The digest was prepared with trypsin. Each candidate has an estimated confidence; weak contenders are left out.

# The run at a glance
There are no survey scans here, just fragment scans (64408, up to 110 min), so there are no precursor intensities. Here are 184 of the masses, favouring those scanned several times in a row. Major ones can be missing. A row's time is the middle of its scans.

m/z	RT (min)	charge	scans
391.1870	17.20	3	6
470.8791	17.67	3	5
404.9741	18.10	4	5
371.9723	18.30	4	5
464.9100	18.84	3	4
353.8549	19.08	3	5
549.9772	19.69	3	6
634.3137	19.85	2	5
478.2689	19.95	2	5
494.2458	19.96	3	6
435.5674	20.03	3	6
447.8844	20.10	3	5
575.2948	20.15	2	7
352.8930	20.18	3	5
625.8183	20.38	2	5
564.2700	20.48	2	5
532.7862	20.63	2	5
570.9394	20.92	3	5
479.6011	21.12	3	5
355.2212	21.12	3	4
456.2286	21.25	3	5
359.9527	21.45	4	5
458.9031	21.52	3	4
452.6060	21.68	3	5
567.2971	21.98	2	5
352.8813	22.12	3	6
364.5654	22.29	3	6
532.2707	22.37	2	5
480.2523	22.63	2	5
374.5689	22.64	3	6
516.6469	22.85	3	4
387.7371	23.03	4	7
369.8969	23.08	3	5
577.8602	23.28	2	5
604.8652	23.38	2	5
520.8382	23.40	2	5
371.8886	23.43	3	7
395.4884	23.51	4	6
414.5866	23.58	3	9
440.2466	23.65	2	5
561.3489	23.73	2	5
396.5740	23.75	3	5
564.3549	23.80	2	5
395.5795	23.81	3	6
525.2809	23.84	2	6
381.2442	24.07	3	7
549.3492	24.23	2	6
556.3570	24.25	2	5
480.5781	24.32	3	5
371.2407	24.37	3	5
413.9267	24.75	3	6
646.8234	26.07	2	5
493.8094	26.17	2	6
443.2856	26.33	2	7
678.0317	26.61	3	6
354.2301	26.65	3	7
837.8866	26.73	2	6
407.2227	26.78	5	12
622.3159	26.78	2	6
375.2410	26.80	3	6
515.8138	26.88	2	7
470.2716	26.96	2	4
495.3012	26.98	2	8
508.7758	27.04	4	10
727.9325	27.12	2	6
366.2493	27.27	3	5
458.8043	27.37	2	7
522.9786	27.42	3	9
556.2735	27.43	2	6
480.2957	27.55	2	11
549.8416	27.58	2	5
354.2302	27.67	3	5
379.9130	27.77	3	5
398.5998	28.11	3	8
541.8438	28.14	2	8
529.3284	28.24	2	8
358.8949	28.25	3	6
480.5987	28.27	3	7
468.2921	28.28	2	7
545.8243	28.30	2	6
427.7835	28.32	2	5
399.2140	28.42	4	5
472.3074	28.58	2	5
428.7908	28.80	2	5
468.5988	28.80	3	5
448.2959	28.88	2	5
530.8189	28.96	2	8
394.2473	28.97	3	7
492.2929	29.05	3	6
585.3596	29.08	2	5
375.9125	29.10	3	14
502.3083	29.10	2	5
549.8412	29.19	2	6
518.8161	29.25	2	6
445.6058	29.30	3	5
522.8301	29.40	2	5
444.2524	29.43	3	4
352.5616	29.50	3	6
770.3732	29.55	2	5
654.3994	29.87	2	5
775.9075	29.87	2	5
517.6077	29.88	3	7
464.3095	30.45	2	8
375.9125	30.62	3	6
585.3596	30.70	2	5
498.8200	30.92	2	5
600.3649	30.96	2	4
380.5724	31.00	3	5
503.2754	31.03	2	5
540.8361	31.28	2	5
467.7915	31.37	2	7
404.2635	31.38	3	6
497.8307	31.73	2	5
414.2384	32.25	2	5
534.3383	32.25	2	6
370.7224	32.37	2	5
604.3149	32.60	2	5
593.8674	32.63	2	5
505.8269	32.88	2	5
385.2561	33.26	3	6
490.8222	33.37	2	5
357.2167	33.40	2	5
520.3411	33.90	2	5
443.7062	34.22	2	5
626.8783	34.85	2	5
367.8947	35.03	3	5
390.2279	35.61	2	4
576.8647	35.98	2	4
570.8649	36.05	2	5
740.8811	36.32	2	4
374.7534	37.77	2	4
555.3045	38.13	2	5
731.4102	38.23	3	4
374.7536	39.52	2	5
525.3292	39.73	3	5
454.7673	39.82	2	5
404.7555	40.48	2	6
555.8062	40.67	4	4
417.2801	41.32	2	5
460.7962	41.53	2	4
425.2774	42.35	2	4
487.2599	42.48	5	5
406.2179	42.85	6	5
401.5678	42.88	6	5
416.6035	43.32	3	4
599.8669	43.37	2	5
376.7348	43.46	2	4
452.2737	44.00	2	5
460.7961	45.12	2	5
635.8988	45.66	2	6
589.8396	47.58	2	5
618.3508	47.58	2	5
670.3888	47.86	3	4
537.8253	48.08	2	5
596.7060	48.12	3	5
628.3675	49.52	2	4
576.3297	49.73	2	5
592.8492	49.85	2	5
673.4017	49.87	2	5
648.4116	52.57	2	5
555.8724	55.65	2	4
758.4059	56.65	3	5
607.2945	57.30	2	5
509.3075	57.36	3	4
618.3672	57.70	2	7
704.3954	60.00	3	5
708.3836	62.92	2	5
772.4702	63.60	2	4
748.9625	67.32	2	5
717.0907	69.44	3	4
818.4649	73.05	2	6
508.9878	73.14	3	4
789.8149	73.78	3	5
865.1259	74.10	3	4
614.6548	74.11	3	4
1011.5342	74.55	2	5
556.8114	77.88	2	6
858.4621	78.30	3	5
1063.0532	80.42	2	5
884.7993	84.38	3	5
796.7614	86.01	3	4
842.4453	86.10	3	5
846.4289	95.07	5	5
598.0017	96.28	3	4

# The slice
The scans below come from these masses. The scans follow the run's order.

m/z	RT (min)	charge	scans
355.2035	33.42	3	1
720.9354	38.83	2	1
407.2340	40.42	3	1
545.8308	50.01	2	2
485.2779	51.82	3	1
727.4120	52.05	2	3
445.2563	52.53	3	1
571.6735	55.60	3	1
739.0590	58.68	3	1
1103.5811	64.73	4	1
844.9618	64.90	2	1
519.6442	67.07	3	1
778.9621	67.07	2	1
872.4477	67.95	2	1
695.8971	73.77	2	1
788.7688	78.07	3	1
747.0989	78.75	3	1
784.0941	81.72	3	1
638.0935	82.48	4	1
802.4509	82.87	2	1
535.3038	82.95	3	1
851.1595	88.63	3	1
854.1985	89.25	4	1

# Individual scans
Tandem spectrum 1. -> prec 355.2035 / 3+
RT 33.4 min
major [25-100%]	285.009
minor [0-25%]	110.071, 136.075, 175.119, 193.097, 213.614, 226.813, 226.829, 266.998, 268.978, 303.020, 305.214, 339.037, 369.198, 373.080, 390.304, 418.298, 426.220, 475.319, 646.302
Peptide: [+304.2071]-LGYGGHR
How sure: confident
Competing matches: nothing close
Peaks accounted for:
  175.119 y1
  369.198 y3
  426.220 y4
  213.614 y4(2+)
  646.302 y6
  418.298 b1
  475.319 b2
  390.304 a1
  110.071 immonium H
  136.075 immonium Y
  305.214 cleaved tag

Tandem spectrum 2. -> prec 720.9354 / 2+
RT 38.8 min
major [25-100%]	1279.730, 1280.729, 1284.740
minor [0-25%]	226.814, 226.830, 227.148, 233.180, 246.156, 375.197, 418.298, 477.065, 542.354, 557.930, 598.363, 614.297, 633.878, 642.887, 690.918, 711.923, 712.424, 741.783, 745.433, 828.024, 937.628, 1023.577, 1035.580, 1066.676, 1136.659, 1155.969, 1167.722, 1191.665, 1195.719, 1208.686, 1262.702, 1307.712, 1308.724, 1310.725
Peptide: [+304.2071]-LSK[+304.2071]EEAR
How sure: confident
Competing matches: nothing close
Peaks accounted for:
  246.156 y2
  375.197 y3
  1023.577 y6
  418.298 b1
  937.628 b3
  1066.676 b4
  1195.719 b5
  598.363 b5(2+)
  633.878 b6(2+)
  1167.722 a5
  711.923 p-H2O(2+)
  712.424 p-NH3(2+)

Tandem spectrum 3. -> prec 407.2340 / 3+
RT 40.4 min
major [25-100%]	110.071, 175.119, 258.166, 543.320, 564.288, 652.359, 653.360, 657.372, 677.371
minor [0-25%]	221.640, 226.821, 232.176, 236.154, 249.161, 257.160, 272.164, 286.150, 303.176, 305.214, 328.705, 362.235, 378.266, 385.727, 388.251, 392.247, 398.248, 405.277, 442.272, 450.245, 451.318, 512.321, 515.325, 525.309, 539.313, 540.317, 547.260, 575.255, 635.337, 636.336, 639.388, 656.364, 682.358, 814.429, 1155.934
Peptide: [+304.2071]-THLNFQR
How sure: leaning
Competing matches: [+304.2071]-THINFQR (doubtful)
Leucine and isoleucine cannot be told apart here.
Peaks accounted for, assuming the first:
  175.119 y1
  303.176 y2
  450.245 y3
  564.288 y4
  677.371 y5
  814.429 y6
  543.320 b2
  272.164 b2(2+)
  328.705 b3(2+)
  385.727 b4(2+)
  286.150 y2-NH3
  547.260 y4-NH3
  525.309 b2-H2O
  378.266 a1
  515.325 a2
  110.071 immonium H
  305.214 cleaved tag

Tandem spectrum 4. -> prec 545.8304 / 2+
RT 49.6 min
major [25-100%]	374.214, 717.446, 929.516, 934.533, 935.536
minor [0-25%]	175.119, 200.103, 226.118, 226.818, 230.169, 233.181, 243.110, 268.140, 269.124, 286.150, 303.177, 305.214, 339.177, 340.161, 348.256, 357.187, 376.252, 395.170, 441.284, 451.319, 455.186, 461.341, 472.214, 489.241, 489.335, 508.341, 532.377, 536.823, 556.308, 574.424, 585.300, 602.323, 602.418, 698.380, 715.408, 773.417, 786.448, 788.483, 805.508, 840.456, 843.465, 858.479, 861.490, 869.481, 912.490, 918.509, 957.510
Peptide: [+304.2071]-ALLDAQR
How sure: confident
Competing matches: nothing close
Peaks accounted for:
  175.119 y1
  303.177 y2
  374.214 y3
  489.241 y4
  602.323 y5
  715.408 y6
  376.252 b1
  489.335 b2
  602.418 b3
  717.446 b4
  788.483 b5
  286.150 y2-NH3
  357.187 y3-NH3
  472.214 y4-NH3
  585.300 y5-NH3
  698.380 y6-NH3
  348.256 a1
  461.341 a2
  574.424 a3
  536.823 p-H2O(2+)
  200.103 internal AQ
  305.214 cleaved tag

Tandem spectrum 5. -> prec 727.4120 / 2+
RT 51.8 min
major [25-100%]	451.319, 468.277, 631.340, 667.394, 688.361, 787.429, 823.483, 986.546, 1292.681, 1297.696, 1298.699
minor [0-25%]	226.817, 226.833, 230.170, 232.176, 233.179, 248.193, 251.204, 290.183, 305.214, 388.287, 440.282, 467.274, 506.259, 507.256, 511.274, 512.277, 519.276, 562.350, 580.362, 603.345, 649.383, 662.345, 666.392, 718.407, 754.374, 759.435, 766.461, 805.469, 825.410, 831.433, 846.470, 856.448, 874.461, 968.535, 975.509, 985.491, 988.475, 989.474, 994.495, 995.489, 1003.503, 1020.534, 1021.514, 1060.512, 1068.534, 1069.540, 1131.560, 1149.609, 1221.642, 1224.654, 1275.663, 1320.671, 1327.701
Peptide: [+304.2071]-YYGVSEK[+304.2071]
How sure: confident
Competing matches: nothing close
Peaks accounted for:
  451.319 y1
  580.362 y2
  667.394 y3
  766.461 y4
  823.483 y5
  986.546 y6
  468.277 b1
  631.340 b2
  688.361 b3
  787.429 b4
  874.461 b5
  1003.503 b6
  562.350 y2-H2O
  649.383 y3-H2O
  805.469 y5-H2O
  968.535 y6-H2O
  856.448 b5-H2O
  985.491 b6-H2O
  440.282 a1
  603.345 a2
  759.435 a4
  846.470 a5
  975.509 a6
  718.407 p-H2O(2+)
  305.214 cleaved tag

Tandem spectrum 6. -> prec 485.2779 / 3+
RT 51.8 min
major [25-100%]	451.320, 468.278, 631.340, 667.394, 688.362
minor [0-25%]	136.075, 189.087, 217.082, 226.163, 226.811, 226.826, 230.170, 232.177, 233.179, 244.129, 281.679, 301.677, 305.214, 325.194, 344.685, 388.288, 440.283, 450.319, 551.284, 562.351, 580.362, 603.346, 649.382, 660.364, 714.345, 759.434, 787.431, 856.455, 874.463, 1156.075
Same neutral mass as scan 5, in a different charge state and at about the same time. Recurring here: scan 5's b1, b2, b3, b4, b5, y1, y2 and y3.
Peptide: [+304.2071]-YYGVSEK[+304.2071]
How sure: confident
Competing matches: nothing close
Peaks accounted for:
  451.320 y1
  226.163 y1(2+)
  580.362 y2
  667.394 y3
  468.278 b1
  631.340 b2
  688.362 b3
  787.431 b4
  874.463 b5
  562.351 y2-H2O
  281.679 y2-H2O(2+)
  649.382 y3-H2O
  325.194 y3-H2O(2+)
  856.455 b5-H2O
  440.283 a1
  603.346 a2
  660.364 a3
  759.434 a4
  189.087 internal SE-CO
  217.082 internal SE
  244.129 internal GVS
  136.075 immonium Y
  305.214 cleaved tag

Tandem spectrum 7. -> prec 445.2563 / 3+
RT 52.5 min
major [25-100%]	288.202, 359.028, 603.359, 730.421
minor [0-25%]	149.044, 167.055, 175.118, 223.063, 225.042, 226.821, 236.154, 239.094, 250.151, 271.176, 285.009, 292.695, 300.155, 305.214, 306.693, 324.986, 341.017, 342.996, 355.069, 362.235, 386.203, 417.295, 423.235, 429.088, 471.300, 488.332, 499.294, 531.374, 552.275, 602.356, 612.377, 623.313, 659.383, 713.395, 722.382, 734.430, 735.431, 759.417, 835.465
Peptide: [+304.2071]-GHLVAEFTR
How sure: confident
Competing matches: nothing close
Peaks accounted for:
  175.118 y1
  423.235 y3
  552.275 y4
  623.313 y5
  722.382 y6
  835.465 y7
  362.235 b1
  499.294 b2
  250.151 b2(2+)
  612.377 b3
  306.693 b3(2+)
  471.300 a2
  300.155 internal VAE
  305.214 cleaved tag

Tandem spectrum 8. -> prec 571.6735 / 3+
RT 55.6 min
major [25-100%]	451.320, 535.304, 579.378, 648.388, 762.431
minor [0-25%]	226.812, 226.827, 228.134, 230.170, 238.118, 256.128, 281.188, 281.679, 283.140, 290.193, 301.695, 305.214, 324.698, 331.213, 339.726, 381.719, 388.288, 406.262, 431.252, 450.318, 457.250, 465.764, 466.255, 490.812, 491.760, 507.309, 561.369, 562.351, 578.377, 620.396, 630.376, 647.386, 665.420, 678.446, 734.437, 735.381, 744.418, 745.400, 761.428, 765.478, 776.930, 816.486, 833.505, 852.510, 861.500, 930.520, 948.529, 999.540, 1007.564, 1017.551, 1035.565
Peptide: [+304.2071]-TELNVSSVQK[+304.2071]
How sure: confident
Competing matches: nothing close
Peaks accounted for:
  451.320 y1
  579.378 y2
  290.193 y2(2+)
  678.446 y3
  339.726 y3(2+)
  765.478 y4
  852.510 y5
  406.262 b1
  535.304 b2
  648.388 b3
  762.431 b4
  861.500 b5
  948.529 b6
  1035.565 b7
  561.369 y2-H2O
  562.351 y2-NH3
  281.679 y2-NH3(2+)
  331.213 y3-NH3(2+)
  630.376 b3-H2O
  744.418 b4-H2O
  745.400 b4-NH3
  930.520 b6-H2O
  1017.551 b7-H2O
  507.309 a2
  620.396 a3
  734.437 a4
  833.505 a5
  1007.564 a7
  228.134 internal LN
  305.214 cleaved tag

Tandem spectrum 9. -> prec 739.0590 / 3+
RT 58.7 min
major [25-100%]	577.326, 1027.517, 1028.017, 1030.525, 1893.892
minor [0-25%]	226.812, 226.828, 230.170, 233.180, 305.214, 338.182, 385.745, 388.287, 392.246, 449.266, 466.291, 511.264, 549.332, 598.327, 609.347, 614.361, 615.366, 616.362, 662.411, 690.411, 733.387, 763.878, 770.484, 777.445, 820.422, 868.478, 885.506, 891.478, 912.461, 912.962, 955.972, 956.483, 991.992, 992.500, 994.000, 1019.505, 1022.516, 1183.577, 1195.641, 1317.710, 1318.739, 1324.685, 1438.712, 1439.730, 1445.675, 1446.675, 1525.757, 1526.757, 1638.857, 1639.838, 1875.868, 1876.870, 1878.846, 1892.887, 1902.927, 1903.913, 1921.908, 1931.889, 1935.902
Peptide: [+304.2071]-SGQISNEYFDK[+304.2071]YR
How sure: confident
Competing matches: nothing close
Peaks accounted for:
  338.182 y2
  770.484 y3
  385.745 y3(2+)
  885.506 y4
  1195.641 y6
  598.327 y6(2+)
  1324.685 y7
  1438.712 y8
  1525.757 y9
  1638.857 y10
  912.461 y12(2+)
  392.246 b1
  449.266 b2
  577.326 b3
  690.411 b4
  777.445 b5
  891.478 b6
  1183.577 b8
  1445.675 b10
  868.478 y4-NH3
  549.332 a3
  662.411 a4
  733.387 p-NH3(3+)
  305.214 cleaved tag
  912.962 y12(2+)+i
  1446.675 b10+i
  1526.757 y9+i

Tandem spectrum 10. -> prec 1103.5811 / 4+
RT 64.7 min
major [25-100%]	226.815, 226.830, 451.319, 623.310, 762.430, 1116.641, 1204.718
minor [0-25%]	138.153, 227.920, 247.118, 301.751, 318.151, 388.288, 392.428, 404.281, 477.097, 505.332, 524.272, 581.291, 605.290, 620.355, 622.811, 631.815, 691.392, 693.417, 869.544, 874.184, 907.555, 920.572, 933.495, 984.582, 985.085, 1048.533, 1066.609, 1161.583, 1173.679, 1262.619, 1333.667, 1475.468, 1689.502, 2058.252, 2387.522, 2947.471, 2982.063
Peptide: [+304.2071]-VTDAAGNNNTASTSTDNQITYETTK[+304.2071]PSLTINQK[+304.2071]
How sure: confident
Competing matches: nothing close
Peaks accounted for:
  451.319 y1
  693.417 y3
  907.555 y5
  1204.718 y8
  869.544 y10(2+)
  984.582 y12(2+)
  1116.641 y14(2+)
  404.281 b1
  505.332 b2
  620.355 b3
  691.392 b4
  762.430 b5
  933.495 b7
  1161.583 b9
  1262.619 b10
  1333.667 b11
  985.085 y12(2+)+i

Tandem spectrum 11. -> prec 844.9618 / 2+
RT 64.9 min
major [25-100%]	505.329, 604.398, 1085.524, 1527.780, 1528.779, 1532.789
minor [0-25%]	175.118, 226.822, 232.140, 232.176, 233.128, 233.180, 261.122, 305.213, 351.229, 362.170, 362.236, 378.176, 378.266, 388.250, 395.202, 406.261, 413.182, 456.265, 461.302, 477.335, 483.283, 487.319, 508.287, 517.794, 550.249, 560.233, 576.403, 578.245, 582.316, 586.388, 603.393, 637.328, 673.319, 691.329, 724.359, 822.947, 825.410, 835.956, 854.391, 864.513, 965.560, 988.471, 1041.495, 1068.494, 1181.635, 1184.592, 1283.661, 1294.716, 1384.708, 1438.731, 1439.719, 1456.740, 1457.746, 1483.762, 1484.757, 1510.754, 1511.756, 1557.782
Peptide: [+304.2071]-TVVPYTSEIYGR
How sure: confident
Competing matches: nothing close
Peaks accounted for:
  175.118 y1
  232.140 y2
  395.202 y3
  508.287 y4
  637.328 y5
  724.359 y6
  825.410 y7
  988.471 y8
  1085.524 y9
  1184.592 y10
  1283.661 y11
  406.261 b1
  505.329 b2
  604.398 b3
  864.513 b5
  965.560 b6
  1181.635 b8
  1294.716 b9
  378.176 y3-NH3
  1068.494 y9-NH3
  487.319 b2-H2O
  586.388 b3-H2O
  378.266 a1
  477.335 a2
  576.403 a3
  835.956 p-H2O(2+)
  233.128 internal PY-CO
  261.122 internal PY
  362.170 internal PYT
  578.245 internal PYTSE
  691.329 internal PYTSEI
  305.213 cleaved tag

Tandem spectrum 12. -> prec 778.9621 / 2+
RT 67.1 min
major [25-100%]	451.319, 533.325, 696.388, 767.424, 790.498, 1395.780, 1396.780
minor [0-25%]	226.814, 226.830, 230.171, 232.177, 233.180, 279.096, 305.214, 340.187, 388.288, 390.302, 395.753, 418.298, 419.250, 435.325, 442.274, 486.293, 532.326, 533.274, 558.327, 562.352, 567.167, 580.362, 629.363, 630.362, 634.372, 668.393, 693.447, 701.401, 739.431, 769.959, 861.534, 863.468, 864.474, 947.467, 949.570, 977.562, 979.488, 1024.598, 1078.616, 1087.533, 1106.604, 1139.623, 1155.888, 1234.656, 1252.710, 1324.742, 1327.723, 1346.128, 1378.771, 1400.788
Peptide: [+304.2071]-LDYAPIEK[+304.2071]
How sure: confident
Competing matches: nothing close
Peaks accounted for:
  451.319 y1
  580.362 y2
  693.447 y3
  790.498 y4
  395.753 y4(2+)
  861.534 y5
  1024.598 y6
  1139.623 y7
  418.298 b1
  533.325 b2
  696.388 b3
  767.424 b4
  864.474 b5
  977.562 b6
  1106.604 b7
  562.352 y2-H2O
  390.302 a1
  668.393 a3
  739.431 a4
  949.570 a6
  1078.616 a7
  769.959 p-H2O(2+)
  279.096 internal DY
  340.187 internal PIE
  305.214 cleaved tag

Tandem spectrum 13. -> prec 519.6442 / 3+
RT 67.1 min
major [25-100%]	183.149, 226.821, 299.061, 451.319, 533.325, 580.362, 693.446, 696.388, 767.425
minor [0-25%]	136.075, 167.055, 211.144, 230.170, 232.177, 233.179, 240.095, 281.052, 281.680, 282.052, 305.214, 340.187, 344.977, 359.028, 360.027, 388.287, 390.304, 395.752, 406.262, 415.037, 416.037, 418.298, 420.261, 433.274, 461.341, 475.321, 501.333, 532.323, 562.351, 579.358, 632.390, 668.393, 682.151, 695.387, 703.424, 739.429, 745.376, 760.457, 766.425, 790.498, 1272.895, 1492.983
The same neutral mass as scan 12, in a different charge state and at about the same time. Recurring here: scan 12's b2, b3, b4, y1, y2, y3, y4 and y4(2+).
Peptide: [+304.2071]-LDYAPIEK[+304.2071]
How sure: confident
Competing matches: nothing close
Peaks accounted for:
  451.319 y1
  580.362 y2
  693.446 y3
  790.498 y4
  395.752 y4(2+)
  418.298 b1
  533.325 b2
  696.388 b3
  767.425 b4
  562.351 y2-H2O
  281.680 y2-H2O(2+)
  390.304 a1
  668.393 a3
  739.429 a4
  183.149 internal PI-CO
  211.144 internal PI
  340.187 internal PIE
  136.075 immonium Y
  305.214 cleaved tag

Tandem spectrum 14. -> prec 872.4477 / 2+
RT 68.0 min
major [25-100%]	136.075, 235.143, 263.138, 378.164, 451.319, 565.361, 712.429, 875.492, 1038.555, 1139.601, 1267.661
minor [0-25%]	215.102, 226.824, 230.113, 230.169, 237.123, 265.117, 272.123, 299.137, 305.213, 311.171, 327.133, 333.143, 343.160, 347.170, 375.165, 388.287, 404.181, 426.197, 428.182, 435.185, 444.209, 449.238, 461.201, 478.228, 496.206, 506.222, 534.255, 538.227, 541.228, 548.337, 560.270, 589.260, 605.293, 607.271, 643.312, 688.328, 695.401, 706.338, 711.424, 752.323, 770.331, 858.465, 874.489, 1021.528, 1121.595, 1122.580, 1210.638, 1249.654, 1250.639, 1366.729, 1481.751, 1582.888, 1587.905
Peptide: YVDVGATYYFNK[+304.2071]
How sure: confident
Competing matches: nothing close
Peaks accounted for:
  451.319 y1
  565.361 y2
  712.429 y3
  875.492 y4
  1038.555 y5
  1139.601 y6
  1210.638 y7
  1267.661 y8
  1366.729 y9
  1481.751 y10
  263.138 b2
  378.164 b3
  534.255 b5
  605.293 b6
  706.338 b7
  548.337 y2-NH3
  695.401 y3-NH3
  858.465 y4-NH3
  1021.528 y5-NH3
  1121.595 y6-H2O
  1122.580 y6-NH3
  1249.654 y8-H2O
  1250.639 y8-NH3
  688.328 b7-H2O
  235.143 a2
  215.102 internal VD
  230.113 internal GAT
  237.123 internal TY-CO
  265.117 internal TY
  272.123 internal DVG
  299.137 internal YY-CO
  327.133 internal YY
  343.160 internal DVGA
  428.182 internal TYY
  136.075 immonium Y
  305.213 cleaved tag

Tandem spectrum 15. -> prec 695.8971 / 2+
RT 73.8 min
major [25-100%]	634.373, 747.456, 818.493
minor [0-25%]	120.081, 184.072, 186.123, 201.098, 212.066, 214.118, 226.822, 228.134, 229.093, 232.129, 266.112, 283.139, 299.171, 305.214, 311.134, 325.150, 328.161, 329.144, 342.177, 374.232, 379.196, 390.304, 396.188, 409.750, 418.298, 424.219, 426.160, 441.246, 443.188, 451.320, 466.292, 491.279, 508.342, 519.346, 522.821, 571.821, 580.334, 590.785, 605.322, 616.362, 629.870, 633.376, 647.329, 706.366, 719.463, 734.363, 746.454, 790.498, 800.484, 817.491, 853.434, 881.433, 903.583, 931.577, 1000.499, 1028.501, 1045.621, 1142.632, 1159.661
Peptide: [+304.2071]-LTDLAINNVN
How sure: tentative
Competing matches: [+304.2071]-LTDLALNNVN (tentative)
Leucine and isoleucine cannot be told apart here.
Peaks accounted for, assuming the first:
  232.129 y2
  418.298 b1
  519.346 b2
  634.373 b3
  747.456 b4
  818.493 b5
  931.577 b6
  1045.621 b7
  1159.661 b8
  214.118 y2-H2O
  328.161 y3-H2O
  329.144 y3-NH3
  443.188 y4-NH3
  616.362 b3-H2O
  800.484 b5-H2O
  1142.632 b8-NH3
  390.304 a1
  719.463 a4
  790.498 a5
  903.583 a6
  201.098 internal NN-CO
  228.134 internal IN
  229.093 internal NN
  299.171 internal AIN
  342.177 internal INN
  441.246 internal INNV
  305.214 cleaved tag

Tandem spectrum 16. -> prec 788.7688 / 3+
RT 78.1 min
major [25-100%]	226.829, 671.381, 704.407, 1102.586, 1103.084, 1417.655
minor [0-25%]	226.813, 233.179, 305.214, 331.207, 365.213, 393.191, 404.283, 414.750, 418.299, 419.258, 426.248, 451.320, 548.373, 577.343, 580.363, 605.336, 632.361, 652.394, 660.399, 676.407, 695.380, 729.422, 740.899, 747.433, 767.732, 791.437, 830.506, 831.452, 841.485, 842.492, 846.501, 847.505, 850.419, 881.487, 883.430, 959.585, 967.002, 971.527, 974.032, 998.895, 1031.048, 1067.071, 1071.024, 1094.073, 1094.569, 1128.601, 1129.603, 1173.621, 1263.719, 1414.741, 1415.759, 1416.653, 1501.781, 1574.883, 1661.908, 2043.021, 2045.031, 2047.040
Peptide: [+304.2071]-VAGQSVIFEGTEGLPAQISR at M+1
How sure: fairly confident
Competing matches: nothing close
Peaks accounted for:
  671.381 y6
  841.485 y8
  1128.601 y11
  404.283 b1
  660.399 b4
  747.433 b5
  846.501 b6
  959.585 b7
  729.422 b5-H2O
  305.214 cleaved tag
  842.492 y8+i
  847.505 b6+i
  1129.603 y11+i

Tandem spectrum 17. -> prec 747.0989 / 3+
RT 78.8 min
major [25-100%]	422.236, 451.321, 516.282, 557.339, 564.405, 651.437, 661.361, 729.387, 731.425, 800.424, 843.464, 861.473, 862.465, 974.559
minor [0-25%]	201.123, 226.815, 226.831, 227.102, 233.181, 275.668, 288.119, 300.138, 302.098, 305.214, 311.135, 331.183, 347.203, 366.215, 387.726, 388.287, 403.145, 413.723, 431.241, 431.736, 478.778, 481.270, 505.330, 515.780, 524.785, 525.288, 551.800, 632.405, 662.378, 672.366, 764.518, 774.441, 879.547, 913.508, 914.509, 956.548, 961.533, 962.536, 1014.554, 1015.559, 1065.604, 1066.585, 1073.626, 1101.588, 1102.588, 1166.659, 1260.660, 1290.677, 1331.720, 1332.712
Peptide: [+304.2071]-NNQLSLVTGEDLSLK[+304.2071]
How sure: confident
Competing matches: nothing close
Peaks accounted for:
  451.321 y1
  564.405 y2
  651.437 y3
  764.518 y4
  879.547 y5
  1065.604 y7
  1166.659 y8
  661.361 b3
  774.441 b4
  861.473 b5
  974.559 b6
  1073.626 b7
  843.464 b5-H2O
  956.548 b6-H2O
  288.119 internal TGE
  302.098 internal GED
  403.145 internal TGED
  305.214 cleaved tag

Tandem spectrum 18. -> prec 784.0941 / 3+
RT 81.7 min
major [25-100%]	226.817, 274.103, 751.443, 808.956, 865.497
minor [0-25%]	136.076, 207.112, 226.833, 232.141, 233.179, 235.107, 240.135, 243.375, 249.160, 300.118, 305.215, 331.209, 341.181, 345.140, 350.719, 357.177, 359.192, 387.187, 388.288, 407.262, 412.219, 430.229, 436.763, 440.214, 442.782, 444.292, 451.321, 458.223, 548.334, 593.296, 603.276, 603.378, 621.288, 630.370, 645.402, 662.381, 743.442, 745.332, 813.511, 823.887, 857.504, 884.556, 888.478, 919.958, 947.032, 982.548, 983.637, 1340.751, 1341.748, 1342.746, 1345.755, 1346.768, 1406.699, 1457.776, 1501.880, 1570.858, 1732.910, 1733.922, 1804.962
Peptide: TGDLAYIDPDK[+304.2071]NLWIVGR
How sure: confident
Competing matches: nothing close
Peaks accounted for:
  232.141 y2
  331.209 y3
  444.292 y4
  630.370 y5
  857.504 y7
  645.402 y8(2+)
  1501.880 y10
  751.443 y10(2+)
  808.956 y11(2+)
  865.497 y12(2+)
  947.032 y13(2+)
  982.548 y14(2+)
  274.103 b3
  387.187 b4
  458.223 b5
  621.288 b6
  440.214 b5-H2O
  603.276 b6-H2O
  359.192 a4
  430.229 a5
  593.296 a6
  207.112 internal AY-CO
  235.107 internal AY
  357.177 internal GDLA
  548.334 internal DK[+304.2071]
  662.381 internal DK[+304.2071]N
  136.076 immonium Y
  305.215 cleaved tag

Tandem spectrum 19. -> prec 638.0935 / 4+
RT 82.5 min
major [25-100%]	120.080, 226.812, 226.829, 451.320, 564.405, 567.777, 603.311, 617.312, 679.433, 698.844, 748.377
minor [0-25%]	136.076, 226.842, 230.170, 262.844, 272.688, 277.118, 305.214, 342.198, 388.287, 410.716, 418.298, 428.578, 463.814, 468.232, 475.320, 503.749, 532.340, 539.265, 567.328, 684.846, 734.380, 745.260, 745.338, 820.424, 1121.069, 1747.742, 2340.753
Peptide: [+304.2071]-NTYHN[+0.9840]AAGVYVFEVDLK[+304.2071]
How sure: confident
Competing matches: nothing close
Peaks accounted for:
  451.320 y1
  564.405 y2
  679.433 y3
  820.424 b4
  410.716 b4(2+)
  468.232 b5(2+)
  503.749 b6(2+)
  539.265 b7(2+)
  567.777 b8(2+)
  617.312 b9(2+)
  698.844 b10(2+)
  748.377 b11(2+)
  277.118 internal FE
  120.080 immonium F
  136.076 immonium Y
  305.214 cleaved tag

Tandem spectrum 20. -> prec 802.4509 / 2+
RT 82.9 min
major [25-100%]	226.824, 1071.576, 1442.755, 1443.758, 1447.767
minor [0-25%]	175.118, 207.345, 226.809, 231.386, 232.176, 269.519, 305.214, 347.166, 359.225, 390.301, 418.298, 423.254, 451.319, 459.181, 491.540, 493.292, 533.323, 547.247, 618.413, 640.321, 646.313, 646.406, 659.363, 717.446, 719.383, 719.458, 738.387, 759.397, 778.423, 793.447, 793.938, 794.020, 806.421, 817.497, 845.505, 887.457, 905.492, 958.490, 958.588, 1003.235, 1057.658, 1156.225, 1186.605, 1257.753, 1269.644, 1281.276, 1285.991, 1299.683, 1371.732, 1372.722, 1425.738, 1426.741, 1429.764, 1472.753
Peptide: [+304.2071]-LDLAQLVAEGDR
How sure: confident
Competing matches: nothing close
Peaks accounted for:
  175.118 y1
  347.166 y3
  547.247 y5
  646.313 y6
  759.397 y7
  887.457 y8
  958.490 y9
  1071.576 y10
  1186.605 y11
  418.298 b1
  533.323 b2
  646.406 b3
  717.446 b4
  845.505 b5
  958.588 b6
  1057.658 b7
  459.181 y4-NH3
  390.301 a1
  618.413 a3
  793.447 p-H2O(2+)
  793.938 p-NH3(2+)
  305.214 cleaved tag

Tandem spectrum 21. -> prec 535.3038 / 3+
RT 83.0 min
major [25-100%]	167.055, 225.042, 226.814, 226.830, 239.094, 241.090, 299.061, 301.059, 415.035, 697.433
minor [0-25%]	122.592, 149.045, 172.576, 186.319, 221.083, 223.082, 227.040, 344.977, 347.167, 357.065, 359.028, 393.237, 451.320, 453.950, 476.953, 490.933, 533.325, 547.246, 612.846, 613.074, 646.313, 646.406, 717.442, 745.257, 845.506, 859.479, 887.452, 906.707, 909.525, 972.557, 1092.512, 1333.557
Same neutral mass as scan 20, in a different charge state and at about the same time. Recurring here: scan 20's b2, b3, b4, b5, y3, y5, y6 and y8.
Peptide: [+304.2071]-LDLAQLVAEGDR
How sure: fairly confident
Competing matches: nothing close
Peaks accounted for:
  347.167 y3
  547.246 y5
  646.313 y6
  887.452 y8
  533.325 b2
  646.406 b3
  717.442 b4
  845.506 b5

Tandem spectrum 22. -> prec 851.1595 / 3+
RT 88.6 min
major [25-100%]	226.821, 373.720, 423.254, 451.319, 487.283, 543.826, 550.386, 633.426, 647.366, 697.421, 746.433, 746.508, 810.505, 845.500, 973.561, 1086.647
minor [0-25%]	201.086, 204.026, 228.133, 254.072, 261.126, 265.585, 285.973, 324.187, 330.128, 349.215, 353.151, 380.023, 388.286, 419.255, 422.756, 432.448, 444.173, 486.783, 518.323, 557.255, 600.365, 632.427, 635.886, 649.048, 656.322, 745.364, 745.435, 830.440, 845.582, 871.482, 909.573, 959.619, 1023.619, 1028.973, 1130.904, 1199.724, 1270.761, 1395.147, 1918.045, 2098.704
Peptide: [+304.2071]-NVEVVQIIAEENVLM[+15.9949]VK[+304.2071]
How sure: confident
Competing matches: nothing close
Peaks accounted for:
  451.319 y1
  550.386 y2
  697.421 y3
  349.215 y3(2+)
  810.505 y4
  909.573 y5
  1023.619 y6
  419.255 b1
  518.323 b2
  647.366 b3
  746.433 b4
  845.500 b5
  973.561 b6
  1086.647 b7
  1199.724 b8
  1270.761 b9
  633.426 y3-CH4SO
  746.508 y4-CH4SO
  959.619 y6-CH4SO
  201.086 internal AE
  228.133 internal VQ
  261.126 internal LM[+15.9949]
  330.128 internal AEE
  444.173 internal AEEN

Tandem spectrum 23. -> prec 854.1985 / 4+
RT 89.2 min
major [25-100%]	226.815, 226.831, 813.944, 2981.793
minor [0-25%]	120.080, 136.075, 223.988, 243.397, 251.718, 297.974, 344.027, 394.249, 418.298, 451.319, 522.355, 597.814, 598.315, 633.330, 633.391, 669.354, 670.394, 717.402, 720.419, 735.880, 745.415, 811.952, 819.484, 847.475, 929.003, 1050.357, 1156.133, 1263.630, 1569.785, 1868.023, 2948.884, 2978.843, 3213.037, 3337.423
Peptide: [+304.2071]-ISQSVDDVDFFYAPADFRETLLEK[+304.2071]
How sure: fairly confident
Competing matches: nothing close
Peaks accounted for:
  451.319 y1
  670.394 y8(2+)
  811.952 y11(2+)
  847.475 y12(2+)
  929.003 y13(2+)
  418.298 b1
  633.391 b3
  720.419 b4
  819.484 b5
  1263.630 b9
  120.080 immonium F
  136.075 immonium Y

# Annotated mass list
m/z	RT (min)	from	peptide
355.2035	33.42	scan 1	[+304.2071]-LGYGGHR
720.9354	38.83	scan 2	[+304.2071]-LSK[+304.2071]EEAR
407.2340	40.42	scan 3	[+304.2071]-THLNFQR (I or L uncertain)
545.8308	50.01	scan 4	[+304.2071]-ALLDAQR
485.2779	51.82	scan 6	[+304.2071]-YYGVSEK[+304.2071]
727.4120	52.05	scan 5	[+304.2071]-YYGVSEK[+304.2071]
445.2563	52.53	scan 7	[+304.2071]-GHLVAEFTR
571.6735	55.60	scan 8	[+304.2071]-TELNVSSVQK[+304.2071]
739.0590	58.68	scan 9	[+304.2071]-SGQISNEYFDK[+304.2071]YR
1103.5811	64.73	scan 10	[+304.2071]-VTDAAGNNNTASTSTDNQITYETTK[+304.2071]PSLTINQK[+304.2071]
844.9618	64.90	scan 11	[+304.2071]-TVVPYTSEIYGR
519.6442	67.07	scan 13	[+304.2071]-LDYAPIEK[+304.2071]
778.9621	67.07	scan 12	[+304.2071]-LDYAPIEK[+304.2071]
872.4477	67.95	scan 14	YVDVGATYYFNK[+304.2071]
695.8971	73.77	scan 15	[+304.2071]-LTDLAINNVN (I or L uncertain)
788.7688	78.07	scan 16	[+304.2071]-VAGQSVIFEGTEGLPAQISR at M+1
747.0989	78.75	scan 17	[+304.2071]-NNQLSLVTGEDLSLK[+304.2071]
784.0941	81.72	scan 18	TGDLAYIDPDK[+304.2071]NLWIVGR
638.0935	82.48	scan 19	[+304.2071]-NTYHN[+0.9840]AAGVYVFEVDLK[+304.2071]
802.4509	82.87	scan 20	[+304.2071]-LDLAQLVAEGDR
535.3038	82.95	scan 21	[+304.2071]-LDLAQLVAEGDR
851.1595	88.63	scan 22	[+304.2071]-NVEVVQIIAEENVLM[+15.9949]VK[+304.2071]
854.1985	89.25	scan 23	[+304.2071]-ISQSVDDVDFFYAPADFRETLLEK[+304.2071]